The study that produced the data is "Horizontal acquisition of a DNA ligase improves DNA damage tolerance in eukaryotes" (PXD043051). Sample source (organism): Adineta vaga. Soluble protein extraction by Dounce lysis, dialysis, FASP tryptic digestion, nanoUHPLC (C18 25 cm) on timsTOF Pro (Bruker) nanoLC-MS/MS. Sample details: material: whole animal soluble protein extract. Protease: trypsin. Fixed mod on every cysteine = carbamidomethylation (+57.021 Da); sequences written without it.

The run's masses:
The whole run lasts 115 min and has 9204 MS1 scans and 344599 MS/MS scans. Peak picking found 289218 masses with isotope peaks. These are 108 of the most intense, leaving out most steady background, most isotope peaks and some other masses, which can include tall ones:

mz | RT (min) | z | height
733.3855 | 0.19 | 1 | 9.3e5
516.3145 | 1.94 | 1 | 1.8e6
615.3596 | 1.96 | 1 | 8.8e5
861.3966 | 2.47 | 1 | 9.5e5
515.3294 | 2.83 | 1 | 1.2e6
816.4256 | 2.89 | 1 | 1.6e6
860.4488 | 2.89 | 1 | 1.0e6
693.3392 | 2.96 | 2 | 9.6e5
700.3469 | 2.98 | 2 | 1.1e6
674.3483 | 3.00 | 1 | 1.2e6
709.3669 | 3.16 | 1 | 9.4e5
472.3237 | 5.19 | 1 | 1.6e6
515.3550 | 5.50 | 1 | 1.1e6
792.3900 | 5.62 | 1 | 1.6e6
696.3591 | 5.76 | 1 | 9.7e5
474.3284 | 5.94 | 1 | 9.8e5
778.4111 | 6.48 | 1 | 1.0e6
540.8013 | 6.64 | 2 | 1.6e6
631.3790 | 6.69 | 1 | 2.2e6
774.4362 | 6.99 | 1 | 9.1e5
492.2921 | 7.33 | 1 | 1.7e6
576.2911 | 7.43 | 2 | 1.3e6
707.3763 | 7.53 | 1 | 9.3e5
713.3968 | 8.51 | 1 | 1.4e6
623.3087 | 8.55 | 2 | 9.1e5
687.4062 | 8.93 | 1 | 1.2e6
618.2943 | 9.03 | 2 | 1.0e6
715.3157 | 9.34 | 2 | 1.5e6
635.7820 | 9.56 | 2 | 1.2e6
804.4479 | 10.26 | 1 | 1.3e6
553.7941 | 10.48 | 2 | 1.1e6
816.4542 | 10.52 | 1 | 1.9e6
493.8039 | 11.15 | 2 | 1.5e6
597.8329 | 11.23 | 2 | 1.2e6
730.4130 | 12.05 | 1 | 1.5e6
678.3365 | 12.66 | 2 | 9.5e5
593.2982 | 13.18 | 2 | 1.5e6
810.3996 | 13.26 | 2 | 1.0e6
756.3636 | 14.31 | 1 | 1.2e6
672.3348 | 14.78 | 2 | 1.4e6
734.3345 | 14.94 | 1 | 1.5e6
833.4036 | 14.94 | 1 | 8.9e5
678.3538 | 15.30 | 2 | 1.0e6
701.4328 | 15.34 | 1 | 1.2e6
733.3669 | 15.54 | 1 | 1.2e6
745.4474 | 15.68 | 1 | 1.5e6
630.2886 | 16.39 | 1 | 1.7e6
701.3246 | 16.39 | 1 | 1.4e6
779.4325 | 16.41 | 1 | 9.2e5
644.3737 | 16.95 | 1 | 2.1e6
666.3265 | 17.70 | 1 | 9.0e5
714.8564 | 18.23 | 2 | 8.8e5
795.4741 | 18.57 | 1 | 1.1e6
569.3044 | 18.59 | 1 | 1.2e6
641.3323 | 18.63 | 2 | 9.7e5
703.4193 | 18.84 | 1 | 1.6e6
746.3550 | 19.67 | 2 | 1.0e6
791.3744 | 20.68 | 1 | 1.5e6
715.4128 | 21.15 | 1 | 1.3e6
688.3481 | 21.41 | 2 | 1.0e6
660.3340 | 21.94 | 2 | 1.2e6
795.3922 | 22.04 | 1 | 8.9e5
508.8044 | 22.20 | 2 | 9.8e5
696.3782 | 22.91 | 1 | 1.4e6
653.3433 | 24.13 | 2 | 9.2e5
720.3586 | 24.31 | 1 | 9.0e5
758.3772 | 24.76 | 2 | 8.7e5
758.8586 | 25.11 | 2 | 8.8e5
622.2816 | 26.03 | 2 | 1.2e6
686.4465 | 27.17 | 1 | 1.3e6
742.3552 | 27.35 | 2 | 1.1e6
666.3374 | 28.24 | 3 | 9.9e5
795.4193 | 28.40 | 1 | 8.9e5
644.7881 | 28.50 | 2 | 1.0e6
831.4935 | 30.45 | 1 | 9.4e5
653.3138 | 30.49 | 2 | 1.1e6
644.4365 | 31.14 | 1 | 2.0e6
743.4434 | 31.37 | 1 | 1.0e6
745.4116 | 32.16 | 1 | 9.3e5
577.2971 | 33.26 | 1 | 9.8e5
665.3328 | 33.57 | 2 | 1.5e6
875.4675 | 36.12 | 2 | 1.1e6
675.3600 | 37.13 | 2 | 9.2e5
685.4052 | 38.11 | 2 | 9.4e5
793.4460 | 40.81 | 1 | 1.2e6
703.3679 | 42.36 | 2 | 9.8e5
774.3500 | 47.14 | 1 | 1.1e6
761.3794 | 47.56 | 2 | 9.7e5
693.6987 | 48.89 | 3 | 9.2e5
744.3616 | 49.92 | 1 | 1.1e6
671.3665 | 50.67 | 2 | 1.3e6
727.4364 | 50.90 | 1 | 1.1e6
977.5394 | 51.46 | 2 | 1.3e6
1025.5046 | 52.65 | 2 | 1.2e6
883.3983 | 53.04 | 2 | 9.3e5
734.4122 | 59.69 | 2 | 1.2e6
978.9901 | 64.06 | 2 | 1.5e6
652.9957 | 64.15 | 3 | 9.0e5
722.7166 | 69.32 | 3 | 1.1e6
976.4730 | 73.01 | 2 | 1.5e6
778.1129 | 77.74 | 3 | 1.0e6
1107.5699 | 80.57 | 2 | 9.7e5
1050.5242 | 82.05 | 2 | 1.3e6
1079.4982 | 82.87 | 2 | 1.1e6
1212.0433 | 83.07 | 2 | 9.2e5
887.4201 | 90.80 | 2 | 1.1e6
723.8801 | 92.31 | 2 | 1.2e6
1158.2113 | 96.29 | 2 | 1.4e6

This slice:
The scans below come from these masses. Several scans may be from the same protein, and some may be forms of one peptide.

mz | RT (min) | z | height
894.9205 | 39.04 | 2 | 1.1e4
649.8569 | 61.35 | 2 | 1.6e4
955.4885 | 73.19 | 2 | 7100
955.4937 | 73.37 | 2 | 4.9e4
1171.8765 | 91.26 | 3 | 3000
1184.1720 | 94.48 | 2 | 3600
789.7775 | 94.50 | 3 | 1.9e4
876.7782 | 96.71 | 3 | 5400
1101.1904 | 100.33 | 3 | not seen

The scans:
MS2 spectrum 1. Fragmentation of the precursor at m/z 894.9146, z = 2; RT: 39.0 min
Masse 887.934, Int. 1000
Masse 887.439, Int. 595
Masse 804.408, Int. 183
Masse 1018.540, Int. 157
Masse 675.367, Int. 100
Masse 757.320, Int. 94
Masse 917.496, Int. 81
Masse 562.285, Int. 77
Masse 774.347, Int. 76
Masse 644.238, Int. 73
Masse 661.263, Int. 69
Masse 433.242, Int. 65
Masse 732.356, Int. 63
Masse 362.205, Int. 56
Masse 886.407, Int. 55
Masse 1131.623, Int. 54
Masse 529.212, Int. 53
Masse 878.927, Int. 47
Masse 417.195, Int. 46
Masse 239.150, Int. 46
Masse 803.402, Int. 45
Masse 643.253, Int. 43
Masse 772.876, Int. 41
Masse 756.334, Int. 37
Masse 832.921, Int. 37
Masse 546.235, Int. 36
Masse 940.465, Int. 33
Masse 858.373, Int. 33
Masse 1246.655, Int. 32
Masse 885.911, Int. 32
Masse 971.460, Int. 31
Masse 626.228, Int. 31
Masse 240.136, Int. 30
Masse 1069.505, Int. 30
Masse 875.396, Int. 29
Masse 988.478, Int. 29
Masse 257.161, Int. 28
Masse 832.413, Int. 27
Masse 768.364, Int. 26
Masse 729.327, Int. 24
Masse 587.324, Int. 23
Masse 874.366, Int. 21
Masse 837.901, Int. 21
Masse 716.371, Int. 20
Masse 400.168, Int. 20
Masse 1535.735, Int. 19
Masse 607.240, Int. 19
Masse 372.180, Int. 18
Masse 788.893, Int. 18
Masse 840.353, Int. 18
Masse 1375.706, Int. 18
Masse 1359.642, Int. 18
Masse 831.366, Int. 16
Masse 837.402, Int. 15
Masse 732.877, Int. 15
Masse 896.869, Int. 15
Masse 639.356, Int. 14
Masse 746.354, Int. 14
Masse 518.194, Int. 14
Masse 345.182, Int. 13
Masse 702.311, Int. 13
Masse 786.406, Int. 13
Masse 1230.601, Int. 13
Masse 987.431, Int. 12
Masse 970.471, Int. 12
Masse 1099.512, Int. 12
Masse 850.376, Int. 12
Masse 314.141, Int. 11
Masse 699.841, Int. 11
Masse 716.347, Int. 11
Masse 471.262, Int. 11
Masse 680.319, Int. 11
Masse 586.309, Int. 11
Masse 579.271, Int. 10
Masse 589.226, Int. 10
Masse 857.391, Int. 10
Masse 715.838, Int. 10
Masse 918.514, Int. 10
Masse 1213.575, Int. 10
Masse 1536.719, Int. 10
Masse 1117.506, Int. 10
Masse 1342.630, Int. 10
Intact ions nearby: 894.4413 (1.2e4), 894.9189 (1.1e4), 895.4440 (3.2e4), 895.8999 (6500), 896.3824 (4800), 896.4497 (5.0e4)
Assignments: y2-NH3 = 257.161; b5-H2O = 518.194; y5 = 587.324; b6-H2O = 589.226; b6 = 607.240; b7-H2O = 702.311; y6 = 716.371; y14++ = 772.876; y7 = 803.402; b8-H2O = 831.366; y15++ = 837.402; y15++ M+1 = 837.901; precursor-H2O++ = 885.911; precursor-NH3++ = 886.407; y8 = 940.465; y9 = 1069.505
Top hit: DEFGSAIEHSEQANVR
Est. probability: 0.90
Source protein: Tubulin--tyrosine ligase-like protein 12 SET-like domain-containing protein (IZO911_LOCUS34567, A0A815H6W3, Adineta steineri)

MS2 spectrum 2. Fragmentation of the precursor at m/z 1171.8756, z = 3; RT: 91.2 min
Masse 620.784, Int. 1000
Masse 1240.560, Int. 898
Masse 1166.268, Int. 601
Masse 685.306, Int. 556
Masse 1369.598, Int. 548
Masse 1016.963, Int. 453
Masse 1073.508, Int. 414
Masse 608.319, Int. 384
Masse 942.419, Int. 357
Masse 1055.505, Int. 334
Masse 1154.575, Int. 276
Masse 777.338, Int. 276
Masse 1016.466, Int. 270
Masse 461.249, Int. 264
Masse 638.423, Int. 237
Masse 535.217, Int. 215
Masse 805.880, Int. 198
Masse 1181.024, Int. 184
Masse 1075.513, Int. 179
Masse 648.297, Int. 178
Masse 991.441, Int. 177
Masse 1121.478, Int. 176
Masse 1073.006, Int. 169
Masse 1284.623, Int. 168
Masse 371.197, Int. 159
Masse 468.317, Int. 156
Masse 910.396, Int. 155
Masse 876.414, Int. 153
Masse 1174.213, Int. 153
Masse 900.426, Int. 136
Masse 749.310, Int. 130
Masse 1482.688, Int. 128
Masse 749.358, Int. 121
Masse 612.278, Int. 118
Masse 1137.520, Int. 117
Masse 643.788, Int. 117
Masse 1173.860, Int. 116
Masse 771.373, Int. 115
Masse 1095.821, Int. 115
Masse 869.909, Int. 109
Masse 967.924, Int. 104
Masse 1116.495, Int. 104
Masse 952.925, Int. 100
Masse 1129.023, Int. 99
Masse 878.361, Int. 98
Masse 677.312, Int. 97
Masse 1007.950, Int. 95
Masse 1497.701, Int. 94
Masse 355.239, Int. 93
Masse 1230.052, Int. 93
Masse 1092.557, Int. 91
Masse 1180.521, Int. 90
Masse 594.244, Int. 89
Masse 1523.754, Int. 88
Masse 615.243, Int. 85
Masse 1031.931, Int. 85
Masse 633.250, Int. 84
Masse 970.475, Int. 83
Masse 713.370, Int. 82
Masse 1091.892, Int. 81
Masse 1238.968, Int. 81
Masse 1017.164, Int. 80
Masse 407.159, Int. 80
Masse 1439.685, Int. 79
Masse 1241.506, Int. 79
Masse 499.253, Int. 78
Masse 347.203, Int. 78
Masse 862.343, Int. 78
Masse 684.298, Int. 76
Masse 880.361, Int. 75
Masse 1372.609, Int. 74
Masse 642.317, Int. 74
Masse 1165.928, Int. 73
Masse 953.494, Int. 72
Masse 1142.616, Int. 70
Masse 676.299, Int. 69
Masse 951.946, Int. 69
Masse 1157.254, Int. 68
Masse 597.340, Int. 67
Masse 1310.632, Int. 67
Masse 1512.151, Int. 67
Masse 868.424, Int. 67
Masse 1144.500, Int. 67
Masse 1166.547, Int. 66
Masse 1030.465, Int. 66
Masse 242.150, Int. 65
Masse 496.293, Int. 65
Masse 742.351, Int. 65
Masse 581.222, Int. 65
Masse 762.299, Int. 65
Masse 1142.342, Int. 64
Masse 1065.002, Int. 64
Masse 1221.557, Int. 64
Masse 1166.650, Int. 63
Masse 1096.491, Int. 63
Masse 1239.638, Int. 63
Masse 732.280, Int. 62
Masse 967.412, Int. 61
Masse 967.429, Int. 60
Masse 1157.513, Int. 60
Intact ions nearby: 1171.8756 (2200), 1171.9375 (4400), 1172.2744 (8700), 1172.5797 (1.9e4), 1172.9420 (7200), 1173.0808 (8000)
Assignments: y3 = 347.203; y4 = 461.249; b4 = 496.293; b5 = 597.340; y5 = 608.319; y11-NH3++ = 676.299; y6 = 771.373; y14++ = 869.909; b8 = 942.419; b9 = 1055.505; y10-H2O = 1221.557; y20++ = 1230.052; b13 = 1497.701
Top hit: LVPWTDDDLAED(me)IDYEQIEPNEQYFNTGR(me)
Est. probability: 0.15
Could also be: LVPWTDDDLAE(me)DIDYEQIEPNEQYFNTGR(me) (0.10); LVPWTDDDLAEDID(me)YEQIEPNEQYFNTGR(me) (0.05)
Too few site-determining ions to place the modification firmly.
Source protein: Tubulin--tyrosine ligase-like protein 12 SET-like domain-containing protein (IZO911_LOCUS34567, A0A815H6W3, Adineta steineri), if the peptide is right

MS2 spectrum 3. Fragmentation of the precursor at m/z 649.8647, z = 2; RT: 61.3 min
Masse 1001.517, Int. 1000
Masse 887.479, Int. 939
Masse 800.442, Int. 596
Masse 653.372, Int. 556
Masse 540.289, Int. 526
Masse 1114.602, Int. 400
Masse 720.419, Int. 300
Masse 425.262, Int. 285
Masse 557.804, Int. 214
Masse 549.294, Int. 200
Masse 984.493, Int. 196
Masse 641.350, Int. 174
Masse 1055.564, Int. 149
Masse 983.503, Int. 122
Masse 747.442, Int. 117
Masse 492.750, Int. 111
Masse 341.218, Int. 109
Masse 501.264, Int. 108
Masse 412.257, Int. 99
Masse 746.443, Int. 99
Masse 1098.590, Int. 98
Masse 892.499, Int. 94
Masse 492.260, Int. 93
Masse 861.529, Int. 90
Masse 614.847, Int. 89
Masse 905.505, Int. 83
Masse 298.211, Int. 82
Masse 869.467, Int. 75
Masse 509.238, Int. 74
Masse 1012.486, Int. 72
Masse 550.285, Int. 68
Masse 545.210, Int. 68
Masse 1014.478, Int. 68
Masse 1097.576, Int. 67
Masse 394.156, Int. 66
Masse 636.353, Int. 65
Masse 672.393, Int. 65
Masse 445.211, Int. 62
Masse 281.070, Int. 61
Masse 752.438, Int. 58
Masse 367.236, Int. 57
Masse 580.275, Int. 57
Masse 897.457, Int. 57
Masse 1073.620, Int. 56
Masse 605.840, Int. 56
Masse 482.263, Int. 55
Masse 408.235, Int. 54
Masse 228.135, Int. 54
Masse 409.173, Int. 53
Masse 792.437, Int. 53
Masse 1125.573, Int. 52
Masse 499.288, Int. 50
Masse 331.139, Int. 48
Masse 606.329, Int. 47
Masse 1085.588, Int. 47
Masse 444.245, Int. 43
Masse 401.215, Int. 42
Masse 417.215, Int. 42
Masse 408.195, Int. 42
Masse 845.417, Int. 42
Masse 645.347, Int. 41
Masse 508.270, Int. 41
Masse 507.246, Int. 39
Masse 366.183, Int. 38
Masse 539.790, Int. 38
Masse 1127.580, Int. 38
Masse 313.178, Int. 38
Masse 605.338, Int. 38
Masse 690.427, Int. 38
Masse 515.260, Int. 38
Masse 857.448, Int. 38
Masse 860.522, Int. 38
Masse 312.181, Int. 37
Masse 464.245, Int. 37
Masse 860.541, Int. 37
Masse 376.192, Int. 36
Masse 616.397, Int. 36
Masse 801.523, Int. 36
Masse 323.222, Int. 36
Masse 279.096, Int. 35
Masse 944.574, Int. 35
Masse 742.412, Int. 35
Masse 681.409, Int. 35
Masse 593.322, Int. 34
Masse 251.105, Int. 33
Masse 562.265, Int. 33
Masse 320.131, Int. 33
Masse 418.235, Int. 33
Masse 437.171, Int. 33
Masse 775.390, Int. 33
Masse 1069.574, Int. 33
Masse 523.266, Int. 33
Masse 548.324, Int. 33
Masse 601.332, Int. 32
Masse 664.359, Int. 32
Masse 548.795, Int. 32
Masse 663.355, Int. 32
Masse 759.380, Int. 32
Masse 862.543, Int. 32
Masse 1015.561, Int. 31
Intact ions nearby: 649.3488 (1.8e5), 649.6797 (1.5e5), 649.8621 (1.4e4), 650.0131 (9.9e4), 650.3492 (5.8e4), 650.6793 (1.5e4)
Assignments: int LN = 228.135; b3 = 298.211; y2 = 312.181; int LLN = 341.218; y3-NH3 = 408.235; b4 = 412.257; y3 = 425.262; y7++ = 444.245; b5-NH3 = 482.263; y8-H2O++ = 492.260; y8-NH3++ = 492.750; b5 = 499.288; y8++ = 501.264; y4-NH3 = 523.266; y4 = 540.289; y9-H2O++ = 548.795; y9-NH3++ = 549.294; y9++ = 557.804; y10-H2O++ = 605.338; y10-NH3++ = 605.840; y5-NH3 = 636.353; precursor-NH3++ = 641.350; y5 = 653.372; b7-NH3 = 742.412; y6 = 800.442; b8-NH3 = 857.448; y7-H2O = 869.467; y7 = 887.479; y8-H2O = 983.503; y8-NH3 = 984.493; y8 = 1001.517; y9-NH3 = 1097.576; y9 = 1114.602
Top hit: ALLNSFIDLHR
Est. probability: 0.99
Source protein: Tubulin--tyrosine ligase-like protein 12 SET-like domain-containing protein (IZO911_LOCUS34567, A0A815H6W3, Adineta steineri)

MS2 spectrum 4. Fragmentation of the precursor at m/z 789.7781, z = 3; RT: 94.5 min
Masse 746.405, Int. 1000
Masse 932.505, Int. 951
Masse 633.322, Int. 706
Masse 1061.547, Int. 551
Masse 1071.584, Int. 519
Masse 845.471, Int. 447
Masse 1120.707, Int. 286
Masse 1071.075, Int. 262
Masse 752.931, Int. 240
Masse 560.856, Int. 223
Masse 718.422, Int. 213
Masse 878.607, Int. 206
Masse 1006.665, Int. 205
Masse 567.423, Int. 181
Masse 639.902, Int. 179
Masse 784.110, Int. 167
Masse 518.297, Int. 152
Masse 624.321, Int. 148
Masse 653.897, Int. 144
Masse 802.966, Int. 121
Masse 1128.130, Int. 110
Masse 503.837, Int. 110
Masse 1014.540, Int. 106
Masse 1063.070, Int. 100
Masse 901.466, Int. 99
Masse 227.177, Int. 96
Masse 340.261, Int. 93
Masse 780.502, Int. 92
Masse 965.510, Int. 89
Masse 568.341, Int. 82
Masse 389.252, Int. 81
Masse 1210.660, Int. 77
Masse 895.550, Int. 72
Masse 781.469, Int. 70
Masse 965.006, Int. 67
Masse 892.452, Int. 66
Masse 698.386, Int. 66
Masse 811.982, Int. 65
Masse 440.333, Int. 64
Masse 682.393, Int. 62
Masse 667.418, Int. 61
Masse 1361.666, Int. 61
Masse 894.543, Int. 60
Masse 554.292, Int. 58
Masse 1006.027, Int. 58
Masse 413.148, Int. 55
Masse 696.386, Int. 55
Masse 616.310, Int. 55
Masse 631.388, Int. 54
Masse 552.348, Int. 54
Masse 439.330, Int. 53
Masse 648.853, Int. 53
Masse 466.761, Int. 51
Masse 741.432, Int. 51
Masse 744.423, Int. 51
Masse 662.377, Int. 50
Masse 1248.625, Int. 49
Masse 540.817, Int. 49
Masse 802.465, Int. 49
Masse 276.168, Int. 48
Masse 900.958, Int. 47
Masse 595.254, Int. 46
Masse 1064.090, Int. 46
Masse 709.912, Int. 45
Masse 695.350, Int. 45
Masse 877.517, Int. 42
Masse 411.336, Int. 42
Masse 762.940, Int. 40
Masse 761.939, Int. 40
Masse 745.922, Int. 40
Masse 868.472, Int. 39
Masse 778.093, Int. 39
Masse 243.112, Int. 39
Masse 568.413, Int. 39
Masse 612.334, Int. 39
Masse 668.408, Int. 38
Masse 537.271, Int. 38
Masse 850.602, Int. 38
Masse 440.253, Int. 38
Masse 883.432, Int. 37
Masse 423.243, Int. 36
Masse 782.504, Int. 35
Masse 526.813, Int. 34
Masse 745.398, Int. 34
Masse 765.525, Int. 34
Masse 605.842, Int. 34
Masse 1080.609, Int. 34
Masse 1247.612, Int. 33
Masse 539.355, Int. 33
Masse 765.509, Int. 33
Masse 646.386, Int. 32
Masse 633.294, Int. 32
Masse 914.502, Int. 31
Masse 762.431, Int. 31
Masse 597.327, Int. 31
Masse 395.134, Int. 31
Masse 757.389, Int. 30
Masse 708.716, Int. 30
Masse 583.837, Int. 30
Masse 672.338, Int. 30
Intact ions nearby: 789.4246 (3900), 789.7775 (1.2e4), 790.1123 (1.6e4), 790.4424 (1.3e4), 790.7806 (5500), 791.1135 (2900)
Assignments: b2 = 227.177; y2 = 276.168; b3 = 340.261; y3 = 389.252; a4 = 411.336; y7++ = 423.243; b4 = 439.330; int PTLQ = 440.253; y8++ = 466.761; b9++ = 503.837; y4 = 518.297; b10-NH3++ = 552.348; int PTLQN = 554.292; b10++ = 560.856; b5 = 567.423; y10++ = 624.321; y5 = 633.322; b11++ = 653.897; y11-H2O++ = 672.338; b12-NH3++ = 709.912; b12++ = 718.422; y6 = 746.405; b13-H2O++ = 752.931; b13++ = 761.939; b7 = 765.525; precursor-NH3+++ = 784.110; b14-H2O++ = 802.465; b14-NH3++ = 802.966; y7 = 845.471; b8 = 878.607; y15-NH3++ = 892.452; y15++ = 900.958; y15++ M+1 = 901.466; y8-H2O = 914.502; y8 = 932.505; y16++ = 965.006; y16++ M+1 = 965.510; y17-NH3++ = 1006.027; b9 = 1006.665; y17++ = 1014.540; y9 = 1061.547; y18++ = 1071.075; y18++ M+1 = 1071.584; b10 = 1120.707; y10 = 1247.612; y10 M+1 = 1248.625; y11 = 1361.666
Top hit: ILLVKPTLQNWESVLDEITR
Est. probability: 0.99
Source protein: Doublecortin domain-containing protein (XAT740_LOCUS56021, A0A816F8T0, Adineta ricciae)

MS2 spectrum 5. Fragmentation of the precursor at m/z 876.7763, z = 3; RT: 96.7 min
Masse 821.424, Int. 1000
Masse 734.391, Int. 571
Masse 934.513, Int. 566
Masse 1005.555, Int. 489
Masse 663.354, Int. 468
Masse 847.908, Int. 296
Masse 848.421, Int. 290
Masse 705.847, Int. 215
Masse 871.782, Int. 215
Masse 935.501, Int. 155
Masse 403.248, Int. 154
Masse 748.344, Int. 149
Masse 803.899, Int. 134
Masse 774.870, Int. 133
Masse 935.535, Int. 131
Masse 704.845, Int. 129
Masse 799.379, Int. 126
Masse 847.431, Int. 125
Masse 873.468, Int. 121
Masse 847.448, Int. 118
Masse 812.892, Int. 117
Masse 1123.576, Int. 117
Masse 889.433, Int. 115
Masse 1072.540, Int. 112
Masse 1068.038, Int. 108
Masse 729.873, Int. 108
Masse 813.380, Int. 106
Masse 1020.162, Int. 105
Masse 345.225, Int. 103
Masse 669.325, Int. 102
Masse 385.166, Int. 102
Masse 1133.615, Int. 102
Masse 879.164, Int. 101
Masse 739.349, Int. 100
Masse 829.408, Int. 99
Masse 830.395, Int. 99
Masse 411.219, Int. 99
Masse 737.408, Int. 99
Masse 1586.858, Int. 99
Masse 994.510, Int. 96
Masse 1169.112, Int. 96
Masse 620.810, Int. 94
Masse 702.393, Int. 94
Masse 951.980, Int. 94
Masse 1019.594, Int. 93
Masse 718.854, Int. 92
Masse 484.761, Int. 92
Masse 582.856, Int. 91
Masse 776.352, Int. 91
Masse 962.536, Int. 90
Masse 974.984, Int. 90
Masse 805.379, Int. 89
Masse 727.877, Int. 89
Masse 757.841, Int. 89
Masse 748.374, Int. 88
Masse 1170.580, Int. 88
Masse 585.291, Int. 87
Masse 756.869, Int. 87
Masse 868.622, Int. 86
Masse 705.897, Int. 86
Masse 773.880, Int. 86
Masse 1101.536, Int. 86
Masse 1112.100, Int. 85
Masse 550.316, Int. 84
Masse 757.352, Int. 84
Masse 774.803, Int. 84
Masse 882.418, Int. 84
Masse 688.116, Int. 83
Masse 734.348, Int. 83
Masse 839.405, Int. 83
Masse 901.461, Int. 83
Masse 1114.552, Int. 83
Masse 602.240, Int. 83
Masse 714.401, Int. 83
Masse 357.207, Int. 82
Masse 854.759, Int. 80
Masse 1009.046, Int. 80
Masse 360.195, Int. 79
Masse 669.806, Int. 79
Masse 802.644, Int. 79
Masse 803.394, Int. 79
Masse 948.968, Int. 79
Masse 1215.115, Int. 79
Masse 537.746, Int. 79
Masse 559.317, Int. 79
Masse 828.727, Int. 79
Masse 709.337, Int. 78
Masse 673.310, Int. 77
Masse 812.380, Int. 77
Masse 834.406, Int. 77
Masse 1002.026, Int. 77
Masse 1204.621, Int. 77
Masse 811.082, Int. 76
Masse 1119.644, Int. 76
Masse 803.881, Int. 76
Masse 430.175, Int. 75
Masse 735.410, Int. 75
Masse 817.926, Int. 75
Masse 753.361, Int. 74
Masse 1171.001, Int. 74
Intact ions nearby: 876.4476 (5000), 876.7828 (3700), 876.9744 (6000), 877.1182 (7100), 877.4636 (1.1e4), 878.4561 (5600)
Assignments: y3 = 345.225; y8++ = 411.219; y6 = 663.354; b11++ = 669.325; b12++ = 704.845; y7 = 734.391; b13-H2O++ = 739.349; b6 = 748.374; b14-H2O++ = 803.394; b14-NH3++ = 803.881; b14-H2O++ M+1 = 803.899; b14++ = 812.380; y16++ = 817.926; y8 = 821.424; b7-NH3 = 830.395; b15-NH3++ = 839.405; b7 = 847.431; b15++ = 847.908; y9 = 934.513; b18-NH3++ = 974.984; b8 = 994.510; y10 = 1005.555; y11 = 1133.615; b10-H2O = 1204.621
Top hit: KYPMLDVFLDDASQALSANFGAVR
Est. probability: 0.99
Source protein: Doublecortin domain-containing protein (XAT740_LOCUS56021, A0A816F8T0, Adineta ricciae)

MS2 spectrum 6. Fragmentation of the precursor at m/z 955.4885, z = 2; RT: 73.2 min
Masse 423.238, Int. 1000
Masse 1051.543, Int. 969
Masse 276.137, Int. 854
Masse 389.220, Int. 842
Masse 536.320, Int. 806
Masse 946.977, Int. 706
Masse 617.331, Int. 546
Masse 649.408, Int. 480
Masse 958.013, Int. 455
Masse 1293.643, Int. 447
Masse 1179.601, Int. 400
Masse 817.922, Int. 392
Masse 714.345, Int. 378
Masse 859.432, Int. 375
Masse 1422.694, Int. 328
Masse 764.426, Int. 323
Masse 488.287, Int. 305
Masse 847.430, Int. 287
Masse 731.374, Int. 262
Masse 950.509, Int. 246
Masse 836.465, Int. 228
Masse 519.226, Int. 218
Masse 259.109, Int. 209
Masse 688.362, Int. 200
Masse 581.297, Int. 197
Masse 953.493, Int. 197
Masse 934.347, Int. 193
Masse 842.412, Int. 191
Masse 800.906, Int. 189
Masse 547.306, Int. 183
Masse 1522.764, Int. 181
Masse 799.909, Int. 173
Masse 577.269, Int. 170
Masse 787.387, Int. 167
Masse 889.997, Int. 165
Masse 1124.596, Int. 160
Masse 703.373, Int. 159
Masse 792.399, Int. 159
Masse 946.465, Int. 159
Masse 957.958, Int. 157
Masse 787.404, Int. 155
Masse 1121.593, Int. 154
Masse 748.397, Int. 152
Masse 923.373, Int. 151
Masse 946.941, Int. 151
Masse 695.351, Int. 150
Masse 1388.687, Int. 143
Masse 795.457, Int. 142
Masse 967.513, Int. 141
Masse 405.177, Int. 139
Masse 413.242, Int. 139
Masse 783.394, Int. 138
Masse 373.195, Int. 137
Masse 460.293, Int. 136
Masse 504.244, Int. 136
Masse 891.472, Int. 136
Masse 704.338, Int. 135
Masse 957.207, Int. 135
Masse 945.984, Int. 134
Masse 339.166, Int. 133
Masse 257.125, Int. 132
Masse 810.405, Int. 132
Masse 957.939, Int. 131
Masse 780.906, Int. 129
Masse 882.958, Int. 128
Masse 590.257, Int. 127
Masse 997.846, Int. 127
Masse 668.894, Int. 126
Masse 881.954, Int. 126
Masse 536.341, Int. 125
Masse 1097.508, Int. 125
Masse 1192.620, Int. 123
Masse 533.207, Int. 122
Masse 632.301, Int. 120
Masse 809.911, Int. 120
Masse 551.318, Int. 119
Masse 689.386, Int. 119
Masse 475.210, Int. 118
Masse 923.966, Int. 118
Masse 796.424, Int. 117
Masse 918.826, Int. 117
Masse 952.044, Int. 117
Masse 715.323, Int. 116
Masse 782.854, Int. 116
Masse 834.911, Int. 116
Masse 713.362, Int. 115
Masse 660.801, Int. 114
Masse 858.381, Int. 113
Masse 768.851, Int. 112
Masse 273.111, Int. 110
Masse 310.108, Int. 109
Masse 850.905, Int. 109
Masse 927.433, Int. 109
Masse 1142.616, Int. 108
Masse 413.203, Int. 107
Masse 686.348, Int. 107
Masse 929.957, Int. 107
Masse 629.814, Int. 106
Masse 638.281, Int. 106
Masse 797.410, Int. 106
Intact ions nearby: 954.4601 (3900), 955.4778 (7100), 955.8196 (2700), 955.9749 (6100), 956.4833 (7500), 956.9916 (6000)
Assignments: no ion series assigned
Top hit: no reliable match

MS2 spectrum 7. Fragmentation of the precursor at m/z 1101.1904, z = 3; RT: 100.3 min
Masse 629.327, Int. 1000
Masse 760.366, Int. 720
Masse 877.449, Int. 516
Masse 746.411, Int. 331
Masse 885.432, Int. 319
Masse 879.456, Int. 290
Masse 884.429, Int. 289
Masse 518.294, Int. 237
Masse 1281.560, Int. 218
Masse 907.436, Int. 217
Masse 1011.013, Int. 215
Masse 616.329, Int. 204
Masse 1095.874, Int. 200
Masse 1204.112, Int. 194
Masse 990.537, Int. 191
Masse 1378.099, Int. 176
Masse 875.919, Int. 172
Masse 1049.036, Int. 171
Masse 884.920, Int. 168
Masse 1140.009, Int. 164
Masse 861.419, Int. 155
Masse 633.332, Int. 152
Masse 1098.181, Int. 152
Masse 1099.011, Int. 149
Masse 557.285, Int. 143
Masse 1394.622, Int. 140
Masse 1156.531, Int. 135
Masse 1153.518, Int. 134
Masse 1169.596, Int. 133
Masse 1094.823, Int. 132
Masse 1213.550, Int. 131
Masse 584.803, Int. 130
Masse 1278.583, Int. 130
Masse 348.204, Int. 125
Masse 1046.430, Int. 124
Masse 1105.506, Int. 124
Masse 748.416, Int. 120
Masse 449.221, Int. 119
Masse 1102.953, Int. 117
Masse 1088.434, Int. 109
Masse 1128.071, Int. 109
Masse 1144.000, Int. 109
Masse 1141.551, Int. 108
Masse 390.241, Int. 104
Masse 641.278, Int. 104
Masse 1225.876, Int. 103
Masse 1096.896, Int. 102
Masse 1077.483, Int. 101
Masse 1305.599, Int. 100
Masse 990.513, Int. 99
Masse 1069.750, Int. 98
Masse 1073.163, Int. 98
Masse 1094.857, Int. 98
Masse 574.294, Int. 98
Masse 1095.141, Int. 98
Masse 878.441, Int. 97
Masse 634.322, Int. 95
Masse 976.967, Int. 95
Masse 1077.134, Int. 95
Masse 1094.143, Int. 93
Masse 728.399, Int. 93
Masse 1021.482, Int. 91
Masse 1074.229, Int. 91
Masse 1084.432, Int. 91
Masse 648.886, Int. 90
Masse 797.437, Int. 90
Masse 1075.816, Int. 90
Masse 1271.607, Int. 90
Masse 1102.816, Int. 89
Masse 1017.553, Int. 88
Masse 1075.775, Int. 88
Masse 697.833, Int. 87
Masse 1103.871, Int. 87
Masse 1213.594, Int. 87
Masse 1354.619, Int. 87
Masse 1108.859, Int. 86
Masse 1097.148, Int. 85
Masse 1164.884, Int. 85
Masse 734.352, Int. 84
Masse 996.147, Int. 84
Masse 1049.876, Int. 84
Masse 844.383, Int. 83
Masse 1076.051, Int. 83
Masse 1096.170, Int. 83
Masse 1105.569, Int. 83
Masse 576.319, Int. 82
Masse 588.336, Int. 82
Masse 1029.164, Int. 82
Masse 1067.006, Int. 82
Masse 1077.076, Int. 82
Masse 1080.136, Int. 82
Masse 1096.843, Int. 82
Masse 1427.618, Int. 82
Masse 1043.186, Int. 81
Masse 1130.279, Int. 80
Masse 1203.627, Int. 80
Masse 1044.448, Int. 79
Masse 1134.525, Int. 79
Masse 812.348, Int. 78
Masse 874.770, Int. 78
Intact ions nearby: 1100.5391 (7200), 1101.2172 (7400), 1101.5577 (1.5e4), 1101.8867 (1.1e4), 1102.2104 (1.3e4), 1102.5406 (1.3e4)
Assignments: int YLL = 390.241; b5 = 518.294; y5 = 629.327; b6 = 633.332; y10++ = 641.278; y11++ = 697.833; b7-H2O = 728.399; b7 = 746.411; y6 = 760.366; y14-NH3++ = 875.919; b8 = 877.449; y14++ = 884.429; y7 = 907.436; y16++ = 976.967; b9 = 990.537; y8 = 1021.482; y18++ = 1099.011; b10 = 1105.569; y9-H2O = 1134.525; y19++ = 1156.531; y21++ = 1278.583; y10 = 1281.560; y11 = 1394.622
Top hit: AIYAVDLMLDES(fo)GQPYLLEMNFMPDIER
Est. probability: 0.85
Source protein: Tubulin--tyrosine ligase-like protein 12 SET-like domain-containing protein (IZO911_LOCUS34567, A0A815H6W3, Adineta steineri)

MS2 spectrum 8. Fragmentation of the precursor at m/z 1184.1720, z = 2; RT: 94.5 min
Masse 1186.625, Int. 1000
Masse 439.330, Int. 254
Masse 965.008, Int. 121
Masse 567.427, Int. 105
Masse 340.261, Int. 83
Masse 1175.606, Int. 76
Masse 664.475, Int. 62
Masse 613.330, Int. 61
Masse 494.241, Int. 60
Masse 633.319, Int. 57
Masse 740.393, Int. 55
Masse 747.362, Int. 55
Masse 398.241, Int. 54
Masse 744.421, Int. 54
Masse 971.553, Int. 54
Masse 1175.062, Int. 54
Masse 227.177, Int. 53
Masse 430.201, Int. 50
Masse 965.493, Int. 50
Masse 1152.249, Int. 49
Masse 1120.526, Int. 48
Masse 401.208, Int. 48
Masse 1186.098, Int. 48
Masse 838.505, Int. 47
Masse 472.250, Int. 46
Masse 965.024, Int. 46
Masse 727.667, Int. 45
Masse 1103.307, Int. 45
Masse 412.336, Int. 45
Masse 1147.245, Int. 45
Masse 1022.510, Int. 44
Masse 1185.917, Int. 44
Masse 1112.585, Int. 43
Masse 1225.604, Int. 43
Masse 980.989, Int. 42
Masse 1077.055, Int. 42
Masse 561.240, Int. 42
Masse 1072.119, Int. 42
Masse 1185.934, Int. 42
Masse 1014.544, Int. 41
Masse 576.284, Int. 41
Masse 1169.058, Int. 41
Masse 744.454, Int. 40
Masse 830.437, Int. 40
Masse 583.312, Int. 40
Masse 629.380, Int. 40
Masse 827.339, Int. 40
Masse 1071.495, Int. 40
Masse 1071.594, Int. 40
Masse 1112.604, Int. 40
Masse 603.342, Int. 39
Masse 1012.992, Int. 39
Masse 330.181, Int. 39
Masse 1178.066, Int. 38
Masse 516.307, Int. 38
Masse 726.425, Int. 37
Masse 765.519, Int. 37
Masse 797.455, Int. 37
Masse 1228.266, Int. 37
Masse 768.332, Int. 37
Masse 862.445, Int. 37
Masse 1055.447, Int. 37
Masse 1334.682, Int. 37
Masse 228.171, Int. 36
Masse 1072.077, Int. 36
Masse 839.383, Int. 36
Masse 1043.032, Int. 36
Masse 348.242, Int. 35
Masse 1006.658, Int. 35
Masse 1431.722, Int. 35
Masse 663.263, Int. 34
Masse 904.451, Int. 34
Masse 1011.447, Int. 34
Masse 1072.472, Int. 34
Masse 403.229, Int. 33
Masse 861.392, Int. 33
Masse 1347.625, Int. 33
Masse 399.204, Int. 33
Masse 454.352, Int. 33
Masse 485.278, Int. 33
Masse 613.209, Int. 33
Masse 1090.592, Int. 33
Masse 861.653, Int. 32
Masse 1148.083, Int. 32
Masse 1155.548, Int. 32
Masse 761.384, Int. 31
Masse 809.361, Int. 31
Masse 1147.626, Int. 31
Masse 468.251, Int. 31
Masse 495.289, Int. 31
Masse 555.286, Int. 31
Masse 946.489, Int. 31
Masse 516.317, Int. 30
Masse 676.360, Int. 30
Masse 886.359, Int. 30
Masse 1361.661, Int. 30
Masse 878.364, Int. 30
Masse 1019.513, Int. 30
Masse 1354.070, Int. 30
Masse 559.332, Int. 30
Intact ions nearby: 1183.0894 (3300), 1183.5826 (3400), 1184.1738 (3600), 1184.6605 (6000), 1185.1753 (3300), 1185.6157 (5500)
Same neutral mass as scan 4, at another charge and at about the same time. Shared peaks include scan 4's b4, b5, b7, b9, y5, y11, y16++ and y17++.
Assignments: b2 = 227.177; b3 = 340.261; b4 = 439.330; b5 = 567.427; y5 = 633.319; b6 = 664.475; b7 = 765.519; y16++ = 965.008; b9 = 1006.658; y17++ = 1014.544; y11 = 1361.661
Top hit: ILLVKPTLQNWESVLDEITR
Est. probability: 0.90
Source protein: Doublecortin domain-containing protein (XAT740_LOCUS56021, A0A816F8T0, Adineta ricciae)

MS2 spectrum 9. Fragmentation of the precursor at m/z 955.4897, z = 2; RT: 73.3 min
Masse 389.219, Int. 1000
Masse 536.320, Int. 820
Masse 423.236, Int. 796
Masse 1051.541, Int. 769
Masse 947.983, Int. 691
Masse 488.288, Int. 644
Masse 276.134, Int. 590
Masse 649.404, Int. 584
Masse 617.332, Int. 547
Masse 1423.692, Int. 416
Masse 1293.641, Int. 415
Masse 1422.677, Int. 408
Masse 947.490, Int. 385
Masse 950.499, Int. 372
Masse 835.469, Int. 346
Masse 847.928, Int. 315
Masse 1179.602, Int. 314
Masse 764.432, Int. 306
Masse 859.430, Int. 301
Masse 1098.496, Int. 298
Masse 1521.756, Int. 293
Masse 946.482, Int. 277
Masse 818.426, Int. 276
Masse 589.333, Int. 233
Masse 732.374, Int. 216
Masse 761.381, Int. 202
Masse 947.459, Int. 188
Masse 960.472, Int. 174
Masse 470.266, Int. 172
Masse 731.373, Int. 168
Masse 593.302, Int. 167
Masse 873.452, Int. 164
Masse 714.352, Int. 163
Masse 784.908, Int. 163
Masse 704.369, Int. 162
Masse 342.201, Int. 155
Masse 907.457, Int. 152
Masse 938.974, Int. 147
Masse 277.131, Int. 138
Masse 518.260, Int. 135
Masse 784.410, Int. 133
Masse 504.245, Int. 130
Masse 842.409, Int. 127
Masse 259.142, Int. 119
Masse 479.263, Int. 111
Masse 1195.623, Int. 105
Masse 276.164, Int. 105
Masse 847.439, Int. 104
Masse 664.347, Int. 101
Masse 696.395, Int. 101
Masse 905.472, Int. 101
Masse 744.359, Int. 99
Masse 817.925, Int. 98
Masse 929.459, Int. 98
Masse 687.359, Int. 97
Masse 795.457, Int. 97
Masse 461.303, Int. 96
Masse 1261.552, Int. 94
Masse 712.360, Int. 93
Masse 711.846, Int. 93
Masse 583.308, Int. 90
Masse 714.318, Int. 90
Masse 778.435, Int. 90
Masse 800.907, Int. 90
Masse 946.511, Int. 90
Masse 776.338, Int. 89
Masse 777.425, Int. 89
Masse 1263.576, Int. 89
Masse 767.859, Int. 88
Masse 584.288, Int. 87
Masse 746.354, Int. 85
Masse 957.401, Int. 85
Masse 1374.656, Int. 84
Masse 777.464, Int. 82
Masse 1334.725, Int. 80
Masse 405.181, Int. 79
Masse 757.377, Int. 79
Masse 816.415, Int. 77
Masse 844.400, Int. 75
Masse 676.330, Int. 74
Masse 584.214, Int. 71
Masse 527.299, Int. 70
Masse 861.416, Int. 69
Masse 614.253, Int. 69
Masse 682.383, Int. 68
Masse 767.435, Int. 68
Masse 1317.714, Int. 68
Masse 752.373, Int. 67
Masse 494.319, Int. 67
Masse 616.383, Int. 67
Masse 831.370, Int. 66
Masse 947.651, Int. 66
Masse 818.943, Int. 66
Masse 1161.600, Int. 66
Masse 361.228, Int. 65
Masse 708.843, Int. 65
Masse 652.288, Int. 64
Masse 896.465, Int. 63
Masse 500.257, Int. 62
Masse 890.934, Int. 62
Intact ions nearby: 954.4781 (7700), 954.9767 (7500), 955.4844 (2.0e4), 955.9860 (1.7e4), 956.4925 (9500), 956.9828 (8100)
Assignments: no ion series assigned
Top hit: unidentified

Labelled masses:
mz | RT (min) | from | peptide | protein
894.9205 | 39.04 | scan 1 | DEFGSAIEHSEQANVR | Tubulin--tyrosine ligase-like protein 12 SET-like domain-containing protein (A0A815H6W3)
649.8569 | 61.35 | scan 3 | ALLNSFIDLHR | Tubulin--tyrosine ligase-like protein 12 SET-like domain-containing protein (A0A815H6W3)
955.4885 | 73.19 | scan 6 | no label | -
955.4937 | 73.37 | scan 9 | no label | -
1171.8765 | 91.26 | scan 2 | LVPWTDDDLAED(me)IDYEQIEPNEQYFNTGR(me) (only a guess) | Tubulin--tyrosine ligase-like protein 12 SET-like domain-containing protein (A0A815H6W3), if the peptide is right
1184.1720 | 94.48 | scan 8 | ILLVKPTLQNWESVLDEITR | Doublecortin domain-containing protein (A0A816F8T0)
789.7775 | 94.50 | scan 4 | ILLVKPTLQNWESVLDEITR | Doublecortin domain-containing protein (A0A816F8T0)
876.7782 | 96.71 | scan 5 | KYPMLDVFLDDASQALSANFGAVR | Doublecortin domain-containing protein (A0A816F8T0)
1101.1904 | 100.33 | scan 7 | AIYAVDLMLDES(fo)GQPYLLEMNFMPDIER | Tubulin--tyrosine ligase-like protein 12 SET-like domain-containing protein (A0A815H6W3)

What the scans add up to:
- Scans 1, 3 and 7: 3 peptides of Tubulin--tyrosine ligase-like protein 12 SET-like domain-containing protein (IZO911_LOCUS34567, A0A815H6W3, Adineta steineri). These scans cover residues 16-26, 166-181 and 559-586 of its 617 residues. Scan 2 may belong here too.
- Scans 4, 5 and 8: 2 peptides of Doublecortin domain-containing protein (XAT740_LOCUS56021, A0A816F8T0, Adineta ricciae). These scans cover residues 70-93 and 186-205 of its 268 residues.